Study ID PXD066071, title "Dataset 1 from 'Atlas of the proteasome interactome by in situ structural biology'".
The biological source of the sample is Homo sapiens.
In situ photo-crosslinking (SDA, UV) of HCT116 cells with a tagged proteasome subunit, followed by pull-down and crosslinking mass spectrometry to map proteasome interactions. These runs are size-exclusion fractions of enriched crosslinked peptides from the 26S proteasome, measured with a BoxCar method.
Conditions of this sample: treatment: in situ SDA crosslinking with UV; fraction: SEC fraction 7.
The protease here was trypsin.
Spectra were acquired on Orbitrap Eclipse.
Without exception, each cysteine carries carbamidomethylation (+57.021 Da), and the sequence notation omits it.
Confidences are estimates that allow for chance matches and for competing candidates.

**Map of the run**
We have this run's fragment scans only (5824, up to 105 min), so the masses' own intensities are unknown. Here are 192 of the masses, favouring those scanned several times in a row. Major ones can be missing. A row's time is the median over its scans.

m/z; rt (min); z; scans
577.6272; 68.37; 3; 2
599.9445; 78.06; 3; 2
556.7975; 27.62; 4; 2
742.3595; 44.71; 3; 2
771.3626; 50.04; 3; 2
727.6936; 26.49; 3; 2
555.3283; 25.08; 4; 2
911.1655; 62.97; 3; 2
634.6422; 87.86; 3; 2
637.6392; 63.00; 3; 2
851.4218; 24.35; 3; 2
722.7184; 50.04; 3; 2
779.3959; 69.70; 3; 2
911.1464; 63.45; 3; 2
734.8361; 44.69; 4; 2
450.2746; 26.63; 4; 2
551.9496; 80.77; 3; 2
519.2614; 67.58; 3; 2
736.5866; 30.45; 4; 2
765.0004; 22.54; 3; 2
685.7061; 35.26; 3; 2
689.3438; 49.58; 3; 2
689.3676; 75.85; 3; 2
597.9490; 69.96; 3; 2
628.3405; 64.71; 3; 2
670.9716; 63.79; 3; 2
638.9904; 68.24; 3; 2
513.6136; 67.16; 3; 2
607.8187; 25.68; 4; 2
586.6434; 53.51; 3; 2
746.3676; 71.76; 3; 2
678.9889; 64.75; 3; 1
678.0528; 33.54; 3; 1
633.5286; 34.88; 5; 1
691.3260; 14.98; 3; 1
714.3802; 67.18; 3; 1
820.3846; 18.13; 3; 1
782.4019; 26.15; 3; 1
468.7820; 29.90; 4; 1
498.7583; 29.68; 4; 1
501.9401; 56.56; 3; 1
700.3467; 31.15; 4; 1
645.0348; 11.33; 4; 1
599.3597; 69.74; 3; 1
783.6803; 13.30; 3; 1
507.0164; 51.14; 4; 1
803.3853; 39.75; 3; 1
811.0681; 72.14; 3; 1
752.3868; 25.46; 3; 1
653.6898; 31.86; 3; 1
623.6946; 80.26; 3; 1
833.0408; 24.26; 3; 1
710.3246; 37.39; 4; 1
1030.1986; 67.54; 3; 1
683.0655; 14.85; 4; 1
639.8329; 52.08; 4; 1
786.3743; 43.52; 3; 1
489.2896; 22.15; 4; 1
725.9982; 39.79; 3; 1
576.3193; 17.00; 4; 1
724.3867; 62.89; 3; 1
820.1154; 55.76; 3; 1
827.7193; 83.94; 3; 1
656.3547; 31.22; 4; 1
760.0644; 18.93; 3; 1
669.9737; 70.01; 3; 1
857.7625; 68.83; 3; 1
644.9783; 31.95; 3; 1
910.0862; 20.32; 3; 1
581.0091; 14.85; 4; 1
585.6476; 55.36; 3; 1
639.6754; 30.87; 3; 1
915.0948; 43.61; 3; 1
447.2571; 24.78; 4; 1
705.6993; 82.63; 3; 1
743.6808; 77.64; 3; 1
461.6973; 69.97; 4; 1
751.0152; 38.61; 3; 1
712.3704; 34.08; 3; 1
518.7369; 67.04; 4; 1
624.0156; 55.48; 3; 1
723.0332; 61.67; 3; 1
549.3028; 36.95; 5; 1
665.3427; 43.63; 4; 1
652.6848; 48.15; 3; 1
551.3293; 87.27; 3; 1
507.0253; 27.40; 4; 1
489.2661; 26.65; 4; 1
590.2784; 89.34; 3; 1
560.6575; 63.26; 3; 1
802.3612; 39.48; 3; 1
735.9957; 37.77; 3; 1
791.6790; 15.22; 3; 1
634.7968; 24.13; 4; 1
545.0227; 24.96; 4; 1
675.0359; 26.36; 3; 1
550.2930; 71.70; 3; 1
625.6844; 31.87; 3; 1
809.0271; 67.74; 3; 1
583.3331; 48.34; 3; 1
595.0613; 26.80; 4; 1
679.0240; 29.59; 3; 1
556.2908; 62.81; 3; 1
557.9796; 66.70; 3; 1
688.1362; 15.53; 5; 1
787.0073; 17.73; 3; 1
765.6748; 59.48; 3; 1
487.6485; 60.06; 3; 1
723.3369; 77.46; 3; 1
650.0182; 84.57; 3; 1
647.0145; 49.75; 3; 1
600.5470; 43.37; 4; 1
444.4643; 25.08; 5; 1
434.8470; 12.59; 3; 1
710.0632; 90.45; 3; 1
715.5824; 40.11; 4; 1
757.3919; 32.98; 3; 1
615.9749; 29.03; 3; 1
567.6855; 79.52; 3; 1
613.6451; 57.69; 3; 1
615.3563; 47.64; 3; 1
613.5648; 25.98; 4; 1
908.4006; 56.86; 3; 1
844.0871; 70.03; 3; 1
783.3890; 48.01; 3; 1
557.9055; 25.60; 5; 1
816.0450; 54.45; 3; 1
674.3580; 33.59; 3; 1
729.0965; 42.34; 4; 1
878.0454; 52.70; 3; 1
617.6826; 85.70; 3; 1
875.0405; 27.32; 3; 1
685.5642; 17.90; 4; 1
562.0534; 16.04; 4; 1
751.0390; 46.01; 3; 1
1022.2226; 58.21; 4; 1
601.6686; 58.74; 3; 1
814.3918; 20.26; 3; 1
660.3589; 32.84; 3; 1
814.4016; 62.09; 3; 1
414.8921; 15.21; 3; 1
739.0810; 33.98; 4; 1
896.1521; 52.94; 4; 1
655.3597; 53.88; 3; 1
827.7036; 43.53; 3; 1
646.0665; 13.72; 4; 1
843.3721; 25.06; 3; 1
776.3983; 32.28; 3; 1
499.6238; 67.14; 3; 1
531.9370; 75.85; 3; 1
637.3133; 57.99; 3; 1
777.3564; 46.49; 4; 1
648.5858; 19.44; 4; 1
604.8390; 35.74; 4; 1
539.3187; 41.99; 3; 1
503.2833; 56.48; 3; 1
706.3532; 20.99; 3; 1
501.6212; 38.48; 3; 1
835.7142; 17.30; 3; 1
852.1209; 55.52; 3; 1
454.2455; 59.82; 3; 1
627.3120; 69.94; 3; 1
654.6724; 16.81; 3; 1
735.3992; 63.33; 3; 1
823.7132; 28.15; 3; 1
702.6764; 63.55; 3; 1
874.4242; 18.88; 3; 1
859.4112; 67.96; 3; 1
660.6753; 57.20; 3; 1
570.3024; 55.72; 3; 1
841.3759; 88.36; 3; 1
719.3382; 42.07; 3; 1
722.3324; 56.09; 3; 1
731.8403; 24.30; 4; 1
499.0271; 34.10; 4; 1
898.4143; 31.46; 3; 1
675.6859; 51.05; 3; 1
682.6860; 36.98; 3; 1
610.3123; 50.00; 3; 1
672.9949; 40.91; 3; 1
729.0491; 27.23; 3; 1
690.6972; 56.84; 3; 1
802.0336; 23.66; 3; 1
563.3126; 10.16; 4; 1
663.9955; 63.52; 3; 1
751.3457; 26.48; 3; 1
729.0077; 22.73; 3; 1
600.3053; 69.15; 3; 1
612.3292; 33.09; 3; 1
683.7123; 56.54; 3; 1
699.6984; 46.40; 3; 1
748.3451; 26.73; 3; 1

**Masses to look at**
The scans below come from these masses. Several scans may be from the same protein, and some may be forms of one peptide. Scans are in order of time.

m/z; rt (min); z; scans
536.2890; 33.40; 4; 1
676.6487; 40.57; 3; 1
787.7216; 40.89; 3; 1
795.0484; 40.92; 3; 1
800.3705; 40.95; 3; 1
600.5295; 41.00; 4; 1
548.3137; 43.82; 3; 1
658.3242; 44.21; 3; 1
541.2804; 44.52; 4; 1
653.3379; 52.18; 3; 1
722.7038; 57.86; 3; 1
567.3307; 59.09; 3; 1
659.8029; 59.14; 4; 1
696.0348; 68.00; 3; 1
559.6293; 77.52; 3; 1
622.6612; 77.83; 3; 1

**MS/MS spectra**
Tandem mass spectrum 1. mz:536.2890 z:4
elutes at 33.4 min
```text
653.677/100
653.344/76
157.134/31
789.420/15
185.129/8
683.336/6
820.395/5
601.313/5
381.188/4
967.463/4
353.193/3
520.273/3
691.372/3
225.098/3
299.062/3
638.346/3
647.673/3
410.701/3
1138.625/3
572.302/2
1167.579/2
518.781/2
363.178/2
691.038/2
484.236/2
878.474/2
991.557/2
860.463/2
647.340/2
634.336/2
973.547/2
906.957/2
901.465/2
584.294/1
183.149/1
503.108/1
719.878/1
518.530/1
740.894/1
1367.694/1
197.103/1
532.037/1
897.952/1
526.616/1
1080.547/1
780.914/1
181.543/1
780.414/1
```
Possible peptides:
- AIGVSHPLSISIFHYGTSQK (almost certain)
Peak annotations: 157.13: a2+, 185.13: b2+, 197.10: internal SH-CO, 225.10: internal SH, 381.19: internal GVSH, 410.70: y7++, 484.24: y8++, 518.53: y19++++, 518.78: y19++++ isotope, 520.27: y5+, 526.62: y14+++, 532.04: prec-NH3++++, 572.30: y15+++, 584.29: y10++, 601.31: y16+++, 634.34: y17+++, 653.34: y18+++, 653.68: y18+++ isotope, 683.34: y6+, 691.04: y19+++, 691.37: y19+++ isotope, 740.89: y13++, 780.41: y14-H2O++, 780.91: y14-NH3++, 789.42: y14++, 820.40: y7+, 901.47: y16++, 967.46: y8+, 1080.55: y9+, 1167.58: y10+, 1367.69: y12+

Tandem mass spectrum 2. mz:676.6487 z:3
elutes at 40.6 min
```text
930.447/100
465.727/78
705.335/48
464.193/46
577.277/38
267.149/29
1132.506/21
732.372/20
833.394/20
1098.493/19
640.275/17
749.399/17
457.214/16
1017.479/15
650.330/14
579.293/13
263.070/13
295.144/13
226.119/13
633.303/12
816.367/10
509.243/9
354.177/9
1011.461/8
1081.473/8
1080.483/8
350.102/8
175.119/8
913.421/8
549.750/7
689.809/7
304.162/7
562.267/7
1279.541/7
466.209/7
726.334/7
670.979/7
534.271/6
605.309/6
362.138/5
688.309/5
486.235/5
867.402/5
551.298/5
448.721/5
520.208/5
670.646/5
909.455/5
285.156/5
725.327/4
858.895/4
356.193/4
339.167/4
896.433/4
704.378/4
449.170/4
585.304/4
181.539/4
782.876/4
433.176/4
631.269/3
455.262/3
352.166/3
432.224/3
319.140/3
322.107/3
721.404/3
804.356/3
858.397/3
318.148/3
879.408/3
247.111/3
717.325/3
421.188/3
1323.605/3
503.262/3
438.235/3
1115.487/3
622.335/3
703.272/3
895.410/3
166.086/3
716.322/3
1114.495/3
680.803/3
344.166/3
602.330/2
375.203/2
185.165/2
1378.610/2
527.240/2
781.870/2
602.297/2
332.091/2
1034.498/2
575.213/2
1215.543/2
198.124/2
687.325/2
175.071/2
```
Possible peptides:
- FFGNLAVM[Oxidation]DSPQQICER (almost certain)
Peak annotations: 175.12: y1+, 198.12: internal PQ-CO, 226.12: internal PQ, 247.11: internal VM[Oxidation], 263.07: internal M[Oxidation]D, 267.15: a2+, 285.16: internal GNL, 295.14: b2+, 304.16: y2+, 318.15: internal AVM[Oxidation], 319.14: internal FGN, 332.09: internal M[Oxidation]DS-H2O, 344.17: y5-H2O++, 350.10: internal M[Oxidation]DS, 352.17: b3+, 354.18: internal PQQ, 356.19: internal GNLA, 362.14: internal VM[Oxidation]D, 432.22: internal FGNL, 433.18: internal AVM[Oxidation]D, 449.17: internal VM[Oxidation]DS, 457.21: y7-NH3++, 464.19: y3+, 465.73: y7++, 466.21: b4+, 509.24: y8++, 551.30: a5+, 562.27: b5-NH3+, 577.28: y4+, 579.29: b5+, 622.34: a6+, 631.27: y10-H2O++, 633.30: b6-NH3+, 640.28: y10++, 650.33: b6+, 670.65: prec-H2O+++, 670.98: prec-NH3+++, 680.80: y11-H2O++, 687.33: y5-H2O+, 688.31: y5-NH3+, 689.81: y11++, 705.34: y5+, 716.32: y12-H2O++, 721.40: a7+, 725.33: y12++, 732.37: b7-NH3+, 749.40: b7+, 781.87: y13++, 816.37: y6-NH3+, 833.39: y6+, 858.40: y15-H2O++, 858.90: y15-NH3++, 867.40: y15++, 879.41: b8-NH3+, 896.43: b8+, 913.42: y7-NH3+, 930.45: y7+, 1011.46: b9+, 1017.48: y8+, 1034.50: b10-CH4SO+, 1080.48: b10-H2O+, 1081.47: b10-NH3+, 1098.49: b10+, 1114.50: y9-H2O+, 1115.49: y9-NH3+, 1132.51: y9+, 1215.54: y10-CH4SO+, 1279.54: y10+, 1323.61: b12+, 1378.61: y11+

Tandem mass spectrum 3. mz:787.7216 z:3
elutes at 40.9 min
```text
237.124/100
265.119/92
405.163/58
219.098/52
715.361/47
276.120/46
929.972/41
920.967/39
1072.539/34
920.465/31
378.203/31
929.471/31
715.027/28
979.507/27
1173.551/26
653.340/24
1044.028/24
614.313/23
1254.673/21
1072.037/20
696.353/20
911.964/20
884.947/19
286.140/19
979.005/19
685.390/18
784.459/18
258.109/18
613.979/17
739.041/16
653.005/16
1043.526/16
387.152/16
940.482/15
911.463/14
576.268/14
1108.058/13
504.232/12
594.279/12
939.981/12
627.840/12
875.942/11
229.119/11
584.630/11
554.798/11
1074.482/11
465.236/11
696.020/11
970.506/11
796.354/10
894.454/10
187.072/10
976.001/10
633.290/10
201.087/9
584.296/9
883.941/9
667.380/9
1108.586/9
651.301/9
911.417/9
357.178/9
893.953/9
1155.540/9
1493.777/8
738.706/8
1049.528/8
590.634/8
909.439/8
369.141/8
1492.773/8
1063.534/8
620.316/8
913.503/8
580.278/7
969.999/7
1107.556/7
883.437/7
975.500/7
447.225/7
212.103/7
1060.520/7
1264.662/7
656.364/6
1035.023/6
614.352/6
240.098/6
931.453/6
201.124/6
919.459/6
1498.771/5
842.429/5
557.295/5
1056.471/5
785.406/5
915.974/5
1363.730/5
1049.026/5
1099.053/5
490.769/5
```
Possible peptides:
- TYLSEGPYYVKPVSTTAVEGAE (almost certain)
Peak annotations: 187.07: internal EG, 201.09: y2-H2O+, 201.12: internal LS, 219.10: y2+, 229.12: internal VE, 237.12: a2+, 258.11: y3-H2O+, 265.12: b2+, 276.12: y3+, 286.14: internal VEG, 357.18: internal AVEG, 378.20: b3+, 387.15: y4-H2O+, 405.16: y4+, 447.23: b4-H2O+, 465.24: b4+, 504.23: y5+, 557.30: internal PVSTTA, 576.27: b5-H2O+, 594.28: b5+, 633.29: b6-H2O+, 651.30: b6+, 875.94: y17-NH3++, 884.95: b16-H2O++, 893.95: b16++, 894.45: b16++ isotope, 911.42: b8+, 920.47: b17-H2O++, 920.97: b17-H2O++ isotope, 929.47: b17++, 929.97: b17++ isotope, 970.00: b18-H2O++, 970.51: b18-H2O++ isotope, 979.01: b18++, 979.51: b18++ isotope, 1043.53: b19++, 1044.03: b19++ isotope, 1049.03: y20++, 1049.53: y20++ isotope, 1056.47: b9-H2O+, 1060.52: y11+, 1072.04: b20++, 1072.54: b20++ isotope, 1074.48: b9+, 1107.56: b21++, 1108.06: b21++ isotope, 1155.54: b10-H2O+, 1173.55: b10+

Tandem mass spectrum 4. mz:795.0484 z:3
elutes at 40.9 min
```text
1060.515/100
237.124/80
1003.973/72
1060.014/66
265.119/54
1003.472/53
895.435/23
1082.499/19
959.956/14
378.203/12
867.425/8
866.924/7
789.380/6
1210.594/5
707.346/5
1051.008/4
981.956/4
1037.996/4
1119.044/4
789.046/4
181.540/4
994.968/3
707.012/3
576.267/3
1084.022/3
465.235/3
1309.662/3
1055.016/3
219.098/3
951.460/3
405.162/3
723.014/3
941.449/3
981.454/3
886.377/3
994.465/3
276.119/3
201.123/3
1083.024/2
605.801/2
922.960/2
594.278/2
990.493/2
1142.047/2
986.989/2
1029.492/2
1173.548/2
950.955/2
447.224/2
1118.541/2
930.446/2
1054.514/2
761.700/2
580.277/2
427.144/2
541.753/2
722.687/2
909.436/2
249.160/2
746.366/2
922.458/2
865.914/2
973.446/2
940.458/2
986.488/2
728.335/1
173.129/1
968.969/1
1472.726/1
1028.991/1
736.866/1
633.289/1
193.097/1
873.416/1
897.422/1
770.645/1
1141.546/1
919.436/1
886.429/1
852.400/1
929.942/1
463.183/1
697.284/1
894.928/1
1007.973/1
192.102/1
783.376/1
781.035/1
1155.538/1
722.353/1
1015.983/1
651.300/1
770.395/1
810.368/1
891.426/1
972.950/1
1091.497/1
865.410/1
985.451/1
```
Relative to scan 3, the neutral mass is about 21.98 Da heavier. Shared peaks include scan 3's b2+, b3+, b4+, b5+, b6+, b10+, y2+ and y3+. Moved by the same mass, divided by the ion's charge: that scan's b19++ to 1054.51, b20++ to 1083.02, b21++ to 1118.54, y4+ to 427.14, y11+ to 1082.50.
Possible peptides:
- TYLSEGPYYVKPVSTTAVEGAE, carrying a sodium ion in place of a proton (+21.982 Da) at an undetermined site (highly likely)
Peak annotations: 173.13: internal LS-CO, 201.12: internal LS, 219.10: y2+, 237.12: a2+, 265.12: b2+, 276.12: y3+, 378.20: b3+, 427.14: y4+, 447.22: b4-H2O+, 465.24: b4+, 576.27: b5-H2O+, 594.28: b5+, 605.80: y12++, 633.29: b6-H2O+, 651.30: b6+, 707.01: y20+++, 707.35: y20+++ isotope, 736.87: y14++, 789.05: prec-H2O+++, 789.38: prec-NH3+++, 866.92: y16++, 867.43: y16++ isotope, 886.38: y9+, 886.43: y17-H2O++, 895.44: y17++, 950.96: y18-H2O++, 951.46: y18-H2O++ isotope, 959.96: y18++, 985.45: y10+, 994.47: y19-H2O++, 994.97: y19-NH3++, 1003.47: y19++, 1003.97: y19++ isotope, 1051.01: y20-H2O++, 1054.51: b19++, 1055.02: b19++ isotope, 1060.01: y20++, 1060.52: y20++ isotope, 1082.50: y11+, 1083.02: b20++, 1118.54: b21++, 1119.04: b21++ isotope, 1141.55: y21++, 1142.05: y21++ isotope, 1155.54: b10-H2O+, 1173.55: b10+, 1210.59: y12+, 1309.66: y13+, 1472.73: y14+

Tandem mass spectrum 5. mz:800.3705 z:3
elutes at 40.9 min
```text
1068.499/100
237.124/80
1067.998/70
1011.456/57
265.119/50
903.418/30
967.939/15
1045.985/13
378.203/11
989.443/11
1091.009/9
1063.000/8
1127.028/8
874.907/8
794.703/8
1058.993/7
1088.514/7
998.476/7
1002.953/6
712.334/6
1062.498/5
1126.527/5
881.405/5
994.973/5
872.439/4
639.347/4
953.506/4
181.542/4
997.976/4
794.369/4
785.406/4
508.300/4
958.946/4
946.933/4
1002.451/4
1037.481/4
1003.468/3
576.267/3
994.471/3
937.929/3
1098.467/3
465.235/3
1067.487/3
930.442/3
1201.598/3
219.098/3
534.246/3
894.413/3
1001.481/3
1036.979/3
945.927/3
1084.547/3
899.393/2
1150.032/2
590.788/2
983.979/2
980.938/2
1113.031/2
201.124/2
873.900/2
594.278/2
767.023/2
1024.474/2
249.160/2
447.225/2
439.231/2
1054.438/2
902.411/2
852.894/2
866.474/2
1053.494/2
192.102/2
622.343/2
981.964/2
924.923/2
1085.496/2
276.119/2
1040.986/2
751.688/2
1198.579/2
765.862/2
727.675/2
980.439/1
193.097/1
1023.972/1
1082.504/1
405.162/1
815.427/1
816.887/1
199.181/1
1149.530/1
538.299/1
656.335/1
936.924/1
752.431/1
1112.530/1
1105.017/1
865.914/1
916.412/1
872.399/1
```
Possible peptides: no peptide assigned

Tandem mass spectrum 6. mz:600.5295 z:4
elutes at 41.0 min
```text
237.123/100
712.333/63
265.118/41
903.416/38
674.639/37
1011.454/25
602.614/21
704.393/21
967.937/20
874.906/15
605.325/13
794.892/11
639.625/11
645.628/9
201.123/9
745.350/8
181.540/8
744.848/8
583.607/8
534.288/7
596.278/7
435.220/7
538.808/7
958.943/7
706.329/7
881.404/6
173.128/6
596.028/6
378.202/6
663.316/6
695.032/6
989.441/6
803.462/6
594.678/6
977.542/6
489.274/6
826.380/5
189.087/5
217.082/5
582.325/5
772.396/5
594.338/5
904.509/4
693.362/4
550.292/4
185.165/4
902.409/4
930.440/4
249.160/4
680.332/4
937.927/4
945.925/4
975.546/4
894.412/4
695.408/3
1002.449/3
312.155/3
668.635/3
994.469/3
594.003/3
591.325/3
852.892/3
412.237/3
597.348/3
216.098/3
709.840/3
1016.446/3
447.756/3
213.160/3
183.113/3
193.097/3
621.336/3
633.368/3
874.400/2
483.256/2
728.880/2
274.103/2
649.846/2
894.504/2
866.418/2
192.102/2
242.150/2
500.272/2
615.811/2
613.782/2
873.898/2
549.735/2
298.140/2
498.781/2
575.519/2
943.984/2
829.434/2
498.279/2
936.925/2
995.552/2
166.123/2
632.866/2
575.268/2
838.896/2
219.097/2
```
Possible peptides:
- TYLSEGPYYVKPVSTTAVEGAE, carrying a calcium ion in place of two protons (+37.947 Da) at an undetermined site (about even)
Peak annotations: 219.10: y2+, 237.12: a2+, 265.12: b2+, 274.10: internal SEG, 378.20: b3+, 575.27: y21++++, 575.52: y21++++ isotope, 596.03: prec-H2O++++, 596.28: prec-NH3++++, 613.78: y12++, 663.32: y13++, 744.85: y14++, 745.35: y14++ isotope, 826.38: y15++, 874.91: y16++, 894.41: y17-H2O++, 903.42: y17++, 967.94: y18++, 1002.45: y19-H2O++, 1011.45: y19++

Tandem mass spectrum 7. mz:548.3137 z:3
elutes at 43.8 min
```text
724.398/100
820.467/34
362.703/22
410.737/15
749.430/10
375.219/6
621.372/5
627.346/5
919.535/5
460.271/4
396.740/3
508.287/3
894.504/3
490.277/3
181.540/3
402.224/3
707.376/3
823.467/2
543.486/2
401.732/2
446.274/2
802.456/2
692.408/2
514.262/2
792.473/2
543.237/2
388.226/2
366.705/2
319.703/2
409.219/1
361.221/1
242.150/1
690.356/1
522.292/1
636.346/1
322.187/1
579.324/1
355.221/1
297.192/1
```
Possible peptides:
- ALHSVLQAVPLN[Ammonia-loss]ELR (more likely than not)
Peak annotations: 242.15: internal LQ, 322.19: b3+, 362.70: y6++, 366.71: b7-NH3++, 375.22: b7++, 401.73: b8-H2O++, 402.22: b8-NH3++, 409.22: b4+, 410.74: b8++, 460.27: b9++, 490.28: b5-H2O+, 508.29: b5+, 514.26: y4+, 621.37: b6+, 627.35: y5+, 707.38: y6-NH3+, 724.40: y6+, 749.43: b7+, 792.47: a8+, 802.46: b8-H2O+, 820.47: b8+, 823.47: y7+, 894.50: y8+, 919.54: b9+

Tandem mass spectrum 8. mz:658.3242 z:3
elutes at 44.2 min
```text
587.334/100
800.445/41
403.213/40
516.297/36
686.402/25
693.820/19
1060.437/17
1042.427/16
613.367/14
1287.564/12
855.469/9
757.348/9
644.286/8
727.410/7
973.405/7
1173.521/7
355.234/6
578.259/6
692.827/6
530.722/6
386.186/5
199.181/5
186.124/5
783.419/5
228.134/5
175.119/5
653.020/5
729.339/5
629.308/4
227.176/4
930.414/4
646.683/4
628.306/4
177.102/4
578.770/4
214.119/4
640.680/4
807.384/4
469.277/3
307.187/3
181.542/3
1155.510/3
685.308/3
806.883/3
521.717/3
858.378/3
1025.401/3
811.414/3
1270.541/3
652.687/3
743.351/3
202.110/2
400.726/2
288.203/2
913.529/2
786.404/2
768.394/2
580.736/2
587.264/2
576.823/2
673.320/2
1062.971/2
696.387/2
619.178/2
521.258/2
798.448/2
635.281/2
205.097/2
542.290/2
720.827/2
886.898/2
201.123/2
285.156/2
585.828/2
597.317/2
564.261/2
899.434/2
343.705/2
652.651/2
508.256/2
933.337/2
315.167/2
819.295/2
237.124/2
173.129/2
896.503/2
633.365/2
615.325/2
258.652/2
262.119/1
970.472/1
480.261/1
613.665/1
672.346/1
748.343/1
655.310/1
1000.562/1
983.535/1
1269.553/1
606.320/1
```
Possible peptides:
- LLQNCNDDSLNVALPMR (almost certain)
Peak annotations: 173.13: internal SL-CO, 175.12: y1+, 186.12: internal NV-CO, 199.18: a2+, 201.12: internal SL, 202.11: y3++, 214.12: internal NV, 227.18: b2+, 228.13: internal LN, 258.65: y4++, 285.16: internal NVA, 315.17: internal SLN, 343.71: y6++, 355.23: b3+, 386.19: y3-NH3+, 400.73: y7++, 403.21: y3+, 469.28: b4+, 516.30: y4+, 587.33: y5+, 629.31: b5+, 652.65: prec-NH3+++, 686.40: y6+, 743.35: b6+, 783.42: y7-NH3+, 800.45: y7+, 858.38: b7+, 896.50: y8-NH3+, 913.53: y8+, 973.41: b8+, 983.54: y9-NH3+, 1000.56: y9+, 1042.43: b9-H2O+, 1060.44: b9+, 1155.51: b10-H2O+, 1173.52: b10+, 1269.55: b11-H2O+, 1270.54: b11-NH3+, 1287.56: b11+

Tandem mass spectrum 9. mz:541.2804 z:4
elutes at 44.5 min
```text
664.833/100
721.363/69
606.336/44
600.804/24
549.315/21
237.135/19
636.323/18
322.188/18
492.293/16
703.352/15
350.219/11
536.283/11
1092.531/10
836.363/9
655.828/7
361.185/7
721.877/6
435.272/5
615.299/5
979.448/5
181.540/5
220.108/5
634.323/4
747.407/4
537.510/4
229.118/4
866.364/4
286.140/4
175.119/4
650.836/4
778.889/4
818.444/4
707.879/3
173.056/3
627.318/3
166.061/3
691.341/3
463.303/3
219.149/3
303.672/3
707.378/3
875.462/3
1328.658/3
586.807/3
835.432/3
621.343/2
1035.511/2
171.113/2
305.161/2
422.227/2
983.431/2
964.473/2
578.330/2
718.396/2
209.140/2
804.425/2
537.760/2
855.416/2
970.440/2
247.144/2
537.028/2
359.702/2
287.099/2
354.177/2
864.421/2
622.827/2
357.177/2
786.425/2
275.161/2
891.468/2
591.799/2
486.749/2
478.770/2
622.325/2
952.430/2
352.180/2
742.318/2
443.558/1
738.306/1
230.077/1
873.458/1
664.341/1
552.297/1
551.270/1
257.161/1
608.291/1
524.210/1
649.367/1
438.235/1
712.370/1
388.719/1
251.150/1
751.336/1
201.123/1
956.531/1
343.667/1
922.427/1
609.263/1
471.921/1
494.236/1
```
Possible peptides:
- VHLLN[Deamidated]AHGLDEAGIDGGGIFR (almost certain)
Peak annotations: 171.11: internal GL, 173.06: internal DG, 175.12: y1+, 201.12: internal LN[Deamidated]-CO, 209.14: a2+, 229.12: internal LN[Deamidated], 230.08: internal DGG, 237.14: b2+, 251.15: internal HL, 275.16: y5++, 286.14: internal GLD, 287.10: internal DGGG, 303.67: y6++, 305.16: y2-NH3+, 322.19: y2+, 350.22: b3+, 352.18: y7-H2O++, 357.18: internal AGID, 361.19: y7++, 422.23: b8++, 435.27: y3+, 443.56: b13+++, 463.30: b4+, 478.77: b9++, 492.29: y4+, 536.28: b10++, 537.03: prec-NH3++++, 537.76: y11-NH3++, 549.32: y5+, 578.33: b5+, 591.80: b11-H2O++, 600.80: b11++, 606.34: y6+, 627.32: b12-H2O++, 636.32: b12++, 649.37: b6+, 655.83: b13-H2O++, 664.83: b13++, 703.35: y7-H2O+, 712.37: b14-H2O++, 721.36: y7+, 778.89: b15++, 786.43: b7+, 855.42: b18-H2O++, 864.42: b18++, 873.46: y9-H2O+, 891.47: y9+, 956.53: b9+, 1328.66: b13+

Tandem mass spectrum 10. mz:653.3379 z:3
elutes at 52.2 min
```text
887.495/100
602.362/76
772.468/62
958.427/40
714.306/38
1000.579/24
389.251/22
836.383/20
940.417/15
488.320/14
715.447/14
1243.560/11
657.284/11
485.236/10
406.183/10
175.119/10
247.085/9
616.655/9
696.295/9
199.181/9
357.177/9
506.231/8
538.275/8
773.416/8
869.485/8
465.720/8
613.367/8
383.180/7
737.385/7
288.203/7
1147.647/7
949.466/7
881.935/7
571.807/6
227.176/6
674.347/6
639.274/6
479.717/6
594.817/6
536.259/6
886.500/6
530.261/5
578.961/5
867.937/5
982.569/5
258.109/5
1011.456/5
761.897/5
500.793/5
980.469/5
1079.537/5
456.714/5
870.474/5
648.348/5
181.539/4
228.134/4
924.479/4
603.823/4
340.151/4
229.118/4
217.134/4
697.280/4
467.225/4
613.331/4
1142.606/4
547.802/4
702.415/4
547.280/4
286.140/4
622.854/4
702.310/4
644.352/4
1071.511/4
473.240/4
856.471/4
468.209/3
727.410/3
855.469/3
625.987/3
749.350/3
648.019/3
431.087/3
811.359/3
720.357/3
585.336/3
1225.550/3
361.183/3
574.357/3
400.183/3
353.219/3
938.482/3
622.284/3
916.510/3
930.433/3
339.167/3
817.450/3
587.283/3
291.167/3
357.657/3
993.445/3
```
Possible peptides:
- QEVQGDGPFLDGINVTIR (almost certain)
Peak annotations: 175.12: y1+, 228.13: internal VQ, 229.12: internal EV, 258.11: b2+, 286.14: internal LDG, 288.20: y2+, 339.17: b3-H2O+, 340.15: b3-NH3+, 357.18: b3+, 389.25: y3+, 400.18: internal VQGD, 467.23: b4-H2O+, 468.21: b4-NH3+, 473.24: internal PFLD, 485.24: b4+, 488.32: y4+, 500.79: y9++, 530.26: internal PFLDG, 585.34: y5-NH3+, 602.36: y5+, 622.85: y11++, 639.27: b6-H2O+, 657.28: b6+, 696.30: b7-H2O+, 697.28: b7-NH3+, 714.31: b7+, 715.45: y6+, 737.39: y14++, 772.47: y7+, 811.36: b8+, 869.49: y8-H2O+, 870.47: y8-NH3+, 887.50: y8+, 930.43: a9+, 940.42: b9-H2O+, 958.43: b9+, 982.57: y9-H2O+, 1000.58: y9+, 1071.51: b10+, 1147.65: y10+, 1225.55: b12-H2O+, 1243.56: b12+

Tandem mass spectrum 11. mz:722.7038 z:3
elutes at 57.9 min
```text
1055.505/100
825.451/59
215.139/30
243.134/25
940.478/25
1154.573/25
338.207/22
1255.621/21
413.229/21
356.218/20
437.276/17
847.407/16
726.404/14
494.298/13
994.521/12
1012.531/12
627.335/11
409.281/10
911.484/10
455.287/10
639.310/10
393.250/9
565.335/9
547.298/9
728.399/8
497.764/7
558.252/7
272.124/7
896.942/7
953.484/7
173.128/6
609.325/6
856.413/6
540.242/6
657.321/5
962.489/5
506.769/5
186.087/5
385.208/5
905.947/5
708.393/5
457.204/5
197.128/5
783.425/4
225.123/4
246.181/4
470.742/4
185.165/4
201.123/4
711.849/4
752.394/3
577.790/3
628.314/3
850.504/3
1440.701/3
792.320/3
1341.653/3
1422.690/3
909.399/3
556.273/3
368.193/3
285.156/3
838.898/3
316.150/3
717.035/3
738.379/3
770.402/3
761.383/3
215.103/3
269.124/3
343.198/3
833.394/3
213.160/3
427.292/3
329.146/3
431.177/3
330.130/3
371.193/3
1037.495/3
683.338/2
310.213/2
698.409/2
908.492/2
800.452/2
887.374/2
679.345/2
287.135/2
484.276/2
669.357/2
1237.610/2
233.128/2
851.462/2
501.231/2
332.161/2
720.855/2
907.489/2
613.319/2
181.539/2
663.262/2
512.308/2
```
Possible peptides:
- EILVGDVGQTVDDPYATFVK (almost certain)
Peak annotations: 173.13: internal TV-CO, 185.17: internal LV-CO, 186.09: internal GQ, 197.13: y3++, 201.12: internal TV, 213.16: internal LV, 215.10: internal DV, 215.14: a2+, 225.12: b2-H2O+, 243.13: b2+, 246.18: y2+, 269.12: internal GQT-H2O, 272.12: internal VGD, 285.16: internal VGQ, 287.14: internal GQT, 316.15: internal TVD, 329.15: internal GDVG, 330.13: internal VDD, 332.16: internal PYA, 338.21: b3-H2O+, 356.22: b3+, 371.19: internal VGDV, 385.21: internal LVGD, 393.25: y3+, 413.23: y7++, 427.29: a4+, 431.18: internal TVDD, 437.28: b4-H2O+, 455.29: b4+, 470.74: y8++, 494.30: y4+, 512.31: b5+, 565.34: y5+, 577.79: y10++, 609.33: b6-H2O+, 627.34: b6+, 628.31: y11++, 679.35: internal PYATFV, 683.34: y12-H2O++, 698.41: a7+, 708.39: b7-H2O+, 711.85: y13-H2O++, 717.04: prec-NH3+++, 720.86: y13++, 726.40: b7+, 728.40: y6+, 761.38: y14-H2O++, 783.43: b8+, 825.45: y7+, 847.41: y16-H2O++, 856.41: y16++, 896.94: y17-H2O++, 905.95: y17++, 911.48: b9+, 940.48: y8+, 953.48: y18-H2O++, 962.49: y18++, 994.52: b10-H2O+, 1012.53: b10+, 1037.50: y9-H2O+, 1055.51: y9+, 1154.57: y10+, 1237.61: y11-H2O+, 1255.62: y11+, 1341.65: b13+, 1422.69: y13-H2O+, 1440.70: y13+

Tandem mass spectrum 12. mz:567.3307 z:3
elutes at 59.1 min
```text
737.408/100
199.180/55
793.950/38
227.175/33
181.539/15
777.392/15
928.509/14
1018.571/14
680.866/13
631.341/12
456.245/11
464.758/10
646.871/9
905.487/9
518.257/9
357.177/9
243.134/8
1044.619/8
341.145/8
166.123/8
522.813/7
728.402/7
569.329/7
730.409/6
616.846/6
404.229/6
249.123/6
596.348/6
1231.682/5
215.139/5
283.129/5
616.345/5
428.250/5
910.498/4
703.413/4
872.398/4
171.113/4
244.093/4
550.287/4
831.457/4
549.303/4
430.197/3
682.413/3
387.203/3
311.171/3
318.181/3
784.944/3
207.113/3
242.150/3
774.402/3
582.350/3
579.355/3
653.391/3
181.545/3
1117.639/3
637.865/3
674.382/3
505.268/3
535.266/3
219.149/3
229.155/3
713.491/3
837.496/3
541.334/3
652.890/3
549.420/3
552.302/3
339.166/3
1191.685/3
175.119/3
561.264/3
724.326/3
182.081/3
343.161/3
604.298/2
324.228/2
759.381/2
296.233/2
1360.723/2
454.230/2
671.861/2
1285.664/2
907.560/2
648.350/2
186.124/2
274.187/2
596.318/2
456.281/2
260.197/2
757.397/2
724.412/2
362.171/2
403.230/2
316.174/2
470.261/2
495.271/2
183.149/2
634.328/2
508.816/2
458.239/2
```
Possible peptides:
- ILLENVLKPLHFTY (almost certain)
Peak annotations: 182.08: y1+, 199.18: a2+, 215.14: internal LE-CO, 227.18: b2+, 243.13: internal LE, 244.09: internal EN, 249.12: internal FT, 283.13: y2+, 339.17: internal LEN-H2O, 343.16: internal ENV, 357.18: internal LEN, 430.20: y3+, 456.25: internal LENV, 470.26: internal LLEN, 495.27: internal PLHF, 596.32: internal PLHFT, 616.35: y10++, 616.85: y10++ isotope, 671.86: y11-H2O++, 680.87: y11++, 682.41: b6+, 728.40: y12-H2O++, 737.41: y12++, 759.38: y6-H2O+, 777.39: y6+, 784.94: y13-H2O++, 793.95: y13++, 905.49: y7+, 1018.57: y8+, 1117.64: y9+, 1231.68: y10+, 1360.72: y11+

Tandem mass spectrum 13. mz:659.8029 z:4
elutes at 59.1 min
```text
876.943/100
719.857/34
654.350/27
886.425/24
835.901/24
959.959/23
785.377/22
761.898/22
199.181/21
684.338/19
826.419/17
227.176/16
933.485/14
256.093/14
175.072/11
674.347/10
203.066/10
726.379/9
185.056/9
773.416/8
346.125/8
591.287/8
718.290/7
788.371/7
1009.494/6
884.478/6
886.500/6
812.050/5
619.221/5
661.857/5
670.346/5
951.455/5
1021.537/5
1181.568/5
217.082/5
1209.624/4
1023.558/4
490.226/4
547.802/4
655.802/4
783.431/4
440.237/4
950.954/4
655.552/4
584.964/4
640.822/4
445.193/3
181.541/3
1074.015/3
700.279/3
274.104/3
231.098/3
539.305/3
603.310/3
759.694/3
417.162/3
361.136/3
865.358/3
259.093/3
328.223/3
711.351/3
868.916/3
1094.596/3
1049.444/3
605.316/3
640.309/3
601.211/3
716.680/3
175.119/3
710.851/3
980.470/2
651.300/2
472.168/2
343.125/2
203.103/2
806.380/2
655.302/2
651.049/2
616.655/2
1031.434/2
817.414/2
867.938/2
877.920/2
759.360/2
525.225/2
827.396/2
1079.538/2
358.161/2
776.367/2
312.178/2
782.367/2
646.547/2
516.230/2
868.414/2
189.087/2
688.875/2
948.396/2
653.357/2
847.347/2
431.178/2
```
Possible peptides:
- DSASEEVFTTMASVCHTLMVQHR (almost certain)
Peak annotations: 175.07: a2+, 175.12: y1+, 185.06: b2-H2O+, 189.09: internal SE-CO, 203.07: b2+, 203.10: internal TT, 217.08: internal SE, 231.10: internal EE-CO, 256.09: b3-H2O+, 259.09: internal EE, 274.10: b3+, 312.18: y2+, 343.13: b4-H2O+, 346.13: internal SEE, 358.16: internal EEV, 361.14: b4+, 417.16: internal ASEE, 440.24: y3+, 445.19: internal SEEV, 472.17: b5-H2O+, 539.31: y4+, 591.29: y9++, 601.21: b6-H2O+, 619.22: b6+, 640.31: y16+++, 640.82: y10++, 655.30: prec-H2O++++, 655.55: prec-NH3++++, 655.80: prec-NH3++++ isotope, 670.35: y5+, 684.34: y11++, 700.28: b7-H2O+, 710.85: y12-H2O++, 711.35: y12-NH3++, 718.29: b7+, 719.86: y12++, 759.36: y19+++, 759.69: y19+++ isotope, 776.37: y13-H2O++, 783.43: y6+, 785.38: y13++, 788.37: y20+++, 812.05: y21+++, 835.90: y14++, 847.35: b8-H2O+, 865.36: b8+, 884.48: y7+, 886.43: y15++, 948.40: b9-H2O+, 950.95: y16-H2O++, 951.46: y16-H2O++ isotope, 959.96: y16++, 1009.49: y17++, 1021.54: y8+, 1049.44: b19++, 1074.02: y18++, 1181.57: y9+

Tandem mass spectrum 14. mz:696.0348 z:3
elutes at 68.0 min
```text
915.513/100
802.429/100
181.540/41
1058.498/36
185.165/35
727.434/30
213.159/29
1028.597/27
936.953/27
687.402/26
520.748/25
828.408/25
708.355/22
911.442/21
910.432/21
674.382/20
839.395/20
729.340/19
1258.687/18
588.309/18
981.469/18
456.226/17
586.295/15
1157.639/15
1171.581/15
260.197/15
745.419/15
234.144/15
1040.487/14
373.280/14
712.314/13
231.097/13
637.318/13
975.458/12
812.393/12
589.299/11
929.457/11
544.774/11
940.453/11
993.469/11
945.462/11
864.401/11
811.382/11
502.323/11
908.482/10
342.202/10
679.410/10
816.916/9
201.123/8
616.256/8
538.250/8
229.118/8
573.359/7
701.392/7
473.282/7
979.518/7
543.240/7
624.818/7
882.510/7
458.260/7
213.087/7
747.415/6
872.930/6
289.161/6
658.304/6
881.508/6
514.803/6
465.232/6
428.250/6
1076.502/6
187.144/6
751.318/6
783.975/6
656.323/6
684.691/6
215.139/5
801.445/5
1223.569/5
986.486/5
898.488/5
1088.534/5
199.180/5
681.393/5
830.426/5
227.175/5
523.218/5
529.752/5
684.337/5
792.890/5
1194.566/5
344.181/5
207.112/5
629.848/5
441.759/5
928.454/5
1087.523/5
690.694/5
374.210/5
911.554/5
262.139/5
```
Possible peptides:
- IVENSDAVTEILN[Deamidated]NAELLK (highly likely)
- IVENSDAVTEILNN[Deamidated]AELLK (less likely)
Too few site-determining ions to place the modification firmly.
Peak annotations (best match): 185.17: a2+, 187.14: y3++, 199.18: internal IL-CO, 201.12: internal VT, 213.09: internal TE-H2O, 213.16: b2+, 227.18: internal IL, 229.12: internal VE, 231.10: internal TE, 260.20: y2+, 342.20: b3+, 344.18: internal TEI, 373.28: y3+, 458.26: y8++, 502.32: y4+, 514.80: y9++, 573.36: y5+, 629.85: y11++, 658.30: b6+, 687.40: y6+, 712.31: b7-NH3+, 729.34: b7+, 802.43: y7+, 811.38: b8-NH3+, 828.41: b8+, 898.49: y8-NH3+, 911.44: b9-H2O+, 915.51: y8+, 929.46: b9+, 1028.60: y9+, 1040.49: b10-H2O+, 1058.50: b10+, 1157.64: y10+, 1171.58: b11+, 1258.69: y11+

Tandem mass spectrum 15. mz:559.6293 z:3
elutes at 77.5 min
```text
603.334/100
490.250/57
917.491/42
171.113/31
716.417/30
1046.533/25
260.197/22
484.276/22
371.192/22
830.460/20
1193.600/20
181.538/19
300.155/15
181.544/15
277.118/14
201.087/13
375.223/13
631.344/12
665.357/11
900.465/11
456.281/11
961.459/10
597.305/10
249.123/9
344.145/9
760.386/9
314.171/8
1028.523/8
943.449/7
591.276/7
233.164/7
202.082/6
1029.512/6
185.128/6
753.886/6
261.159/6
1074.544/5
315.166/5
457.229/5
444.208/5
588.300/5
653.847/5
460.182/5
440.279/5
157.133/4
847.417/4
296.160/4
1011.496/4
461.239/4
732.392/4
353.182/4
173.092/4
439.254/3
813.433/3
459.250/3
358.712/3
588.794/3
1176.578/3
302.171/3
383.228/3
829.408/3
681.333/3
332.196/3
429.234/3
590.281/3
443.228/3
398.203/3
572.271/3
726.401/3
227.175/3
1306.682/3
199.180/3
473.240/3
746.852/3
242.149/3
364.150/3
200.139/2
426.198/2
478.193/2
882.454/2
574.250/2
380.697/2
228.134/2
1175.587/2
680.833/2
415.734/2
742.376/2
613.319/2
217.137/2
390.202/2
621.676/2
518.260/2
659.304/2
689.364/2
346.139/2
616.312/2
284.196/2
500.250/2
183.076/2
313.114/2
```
Possible peptides:
- GLEALFESNLLDDLK (almost certain)
Peak annotations: 157.13: internal AL-CO, 171.11: b2+, 173.09: internal EA-CO, 183.08: internal EA-H2O, 185.13: internal AL, 199.18: internal LL-CO, 200.14: internal NL-CO, 201.09: internal EA, 202.08: internal SN, 227.18: internal LL, 228.13: internal NL, 233.16: internal LF-CO, 249.12: internal FE-CO, 260.20: y2+, 261.16: internal LF, 277.12: internal FE, 296.16: internal LEA-H2O, 300.16: b3+, 302.17: y5++, 314.17: internal LEA, 315.17: internal SNL, 332.20: internal ALF, 344.15: internal LDD, 346.14: internal FES-H2O, 353.18: b4-H2O+, 358.71: y6++, 364.15: internal FES, 371.19: b4+, 375.22: y3+, 390.20: internal LFE, 415.73: y7++, 444.21: internal ESNL, 456.28: a5+, 457.23: internal LLDD, 459.25: y8++, 461.24: internal EALF, 478.19: internal FESN, 484.28: b5+, 490.25: y4+, 588.30: y10-H2O++, 588.79: y10-NH3++, 597.31: y10++, 603.33: y5+, 631.34: b6+, 653.85: y11++, 689.36: y12++, 716.42: y6+, 732.39: a7+, 742.38: b7-H2O+, 753.89: y13++, 760.39: b7+, 813.43: y7-NH3+, 829.41: b8-H2O+, 830.46: y7+, 847.42: b8+, 900.47: y8-NH3+, 917.49: y8+, 943.45: b9-H2O+, 961.46: b9+, 1028.52: y9-H2O+, 1029.51: y9-NH3+, 1046.53: y9+, 1074.54: b10+, 1175.59: y10-H2O+, 1176.58: y10-NH3+, 1193.60: y10+, 1306.68: y11+

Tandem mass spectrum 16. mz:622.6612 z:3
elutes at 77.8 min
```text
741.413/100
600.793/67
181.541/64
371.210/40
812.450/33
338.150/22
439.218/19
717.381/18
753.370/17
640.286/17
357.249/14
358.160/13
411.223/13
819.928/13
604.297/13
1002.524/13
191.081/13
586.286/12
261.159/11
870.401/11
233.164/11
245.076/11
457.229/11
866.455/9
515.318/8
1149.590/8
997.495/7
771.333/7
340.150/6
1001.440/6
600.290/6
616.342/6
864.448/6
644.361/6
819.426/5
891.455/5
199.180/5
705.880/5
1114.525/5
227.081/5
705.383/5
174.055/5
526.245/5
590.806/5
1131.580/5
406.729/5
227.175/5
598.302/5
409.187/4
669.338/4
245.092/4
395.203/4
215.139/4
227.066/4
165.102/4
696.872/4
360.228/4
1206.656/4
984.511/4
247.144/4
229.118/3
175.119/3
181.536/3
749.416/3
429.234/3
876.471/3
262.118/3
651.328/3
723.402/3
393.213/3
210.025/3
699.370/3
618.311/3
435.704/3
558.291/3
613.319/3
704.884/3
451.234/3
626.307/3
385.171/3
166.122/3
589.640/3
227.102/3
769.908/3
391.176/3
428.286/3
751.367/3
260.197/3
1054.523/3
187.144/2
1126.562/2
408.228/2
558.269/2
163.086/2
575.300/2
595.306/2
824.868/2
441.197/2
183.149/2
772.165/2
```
Possible peptides:
- EDLVFIFW[Trp->Kynurenin]APESAPLK (highly likely)
Peak annotations: 227.07: b2-H2O+, 227.10: internal PE, 229.12: internal DL, 233.16: internal FI-CO, 245.08: b2+, 247.14: internal VF, 260.20: y2+, 261.16: internal FI, 262.12: internal W[Trp->Kynurenin]A, 338.15: internal FW[Trp->Kynurenin], 340.15: b3-H2O+, 357.25: y3+, 358.16: b3+, 360.23: internal LVF, 371.21: y7++, 385.17: internal APES, 406.73: y8++, 408.23: internal FIF, 409.19: internal FW[Trp->Kynurenin]A, 428.29: y4+, 429.23: a4+, 439.22: b4-H2O+, 451.23: internal IFW[Trp->Kynurenin], 457.23: b4+, 515.32: y5+, 575.30: y10++, 586.29: b5-H2O+, 595.31: internal PESAPL, 598.30: internal FIFW[Trp->Kynurenin], 604.30: b5+, 644.36: y6+, 699.37: b6-H2O+, 705.38: y12++, 705.88: y12++ isotope, 717.38: b6+, 723.40: y7-H2O+, 741.41: y7+, 812.45: y8+, 864.45: b7+, 984.51: y9-H2O+, 1002.52: y9+, 1054.52: b8+, 1131.58: y10-H2O+, 1149.59: y10+

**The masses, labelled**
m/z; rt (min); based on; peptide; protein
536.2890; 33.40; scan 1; AIGVSHPLSISIFHYGTSQK; MAT2A
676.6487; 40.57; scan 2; FFGNLAVM[Oxidation]DSPQQICER; PSMD5
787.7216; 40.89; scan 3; TYLSEGPYYVKPVSTTAVEGAE; PSMD5
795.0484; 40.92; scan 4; TYLSEGPYYVKPVSTTAVEGAE plus a sodium ion in place of a proton (+21.982 Da), site not determined; PSMD5
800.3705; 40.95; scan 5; unlabelled; -
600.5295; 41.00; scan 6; TYLSEGPYYVKPVSTTAVEGAE with a calcium ion in place of two protons (+37.947 Da); the site is not settled (only a guess); PSMD5, if the peptide is right
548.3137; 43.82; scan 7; ALHSVLQAVPLN[Ammonia-loss]ELR (uncertain); PSMD5, if the peptide is right
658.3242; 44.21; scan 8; LLQNCNDDSLNVALPMR; UBE3C
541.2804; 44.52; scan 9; VHLLN[Deamidated]AHGLDEAGIDGGGIFR; UBE3C
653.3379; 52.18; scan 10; QEVQGDGPFLDGINVTIR; UBE3C
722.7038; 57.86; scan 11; EILVGDVGQTVDDPYATFVK; CFL1
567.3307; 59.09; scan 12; ILLENVLKPLHFTY; UBE3C
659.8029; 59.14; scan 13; DSASEEVFTTMASVCHTLMVQHR; UBE3C
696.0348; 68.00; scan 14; IVENSDAVTEILN[Deamidated]NAELLK (site uncertain); PSMD5
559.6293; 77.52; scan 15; GLEALFESNLLDDLK; PSMD5
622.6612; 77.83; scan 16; EDLVFIFW[Trp->Kynurenin]APESAPLK; CFL1 (or a close relative)

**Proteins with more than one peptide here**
- Scans 2, 3, 4, 14 and 15: 4 peptides of 26S proteasome non-ATPase regulatory subunit 5 (PSMD5, Q16401). These scans cover residues 110-128, 158-172, 276-292 and 483-504 of its 504 residues. Scans 6 and 7 may belong here too.
- Scans 8, 9, 10, 12 and 13: 5 peptides of Ubiquitin-protein ligase E3C (UBE3C, Q15386). These scans cover residues 154-170, 236-249, 415-437, 711-728 and 754-774 of its 1083 residues.
- Scans 11 and 16: 2 peptides of Cofilin-1 (CFL1, P23528). These scans cover residues 54-73 and 97-112 of its 166 residues. 1 of the peptides could also come from a close relative.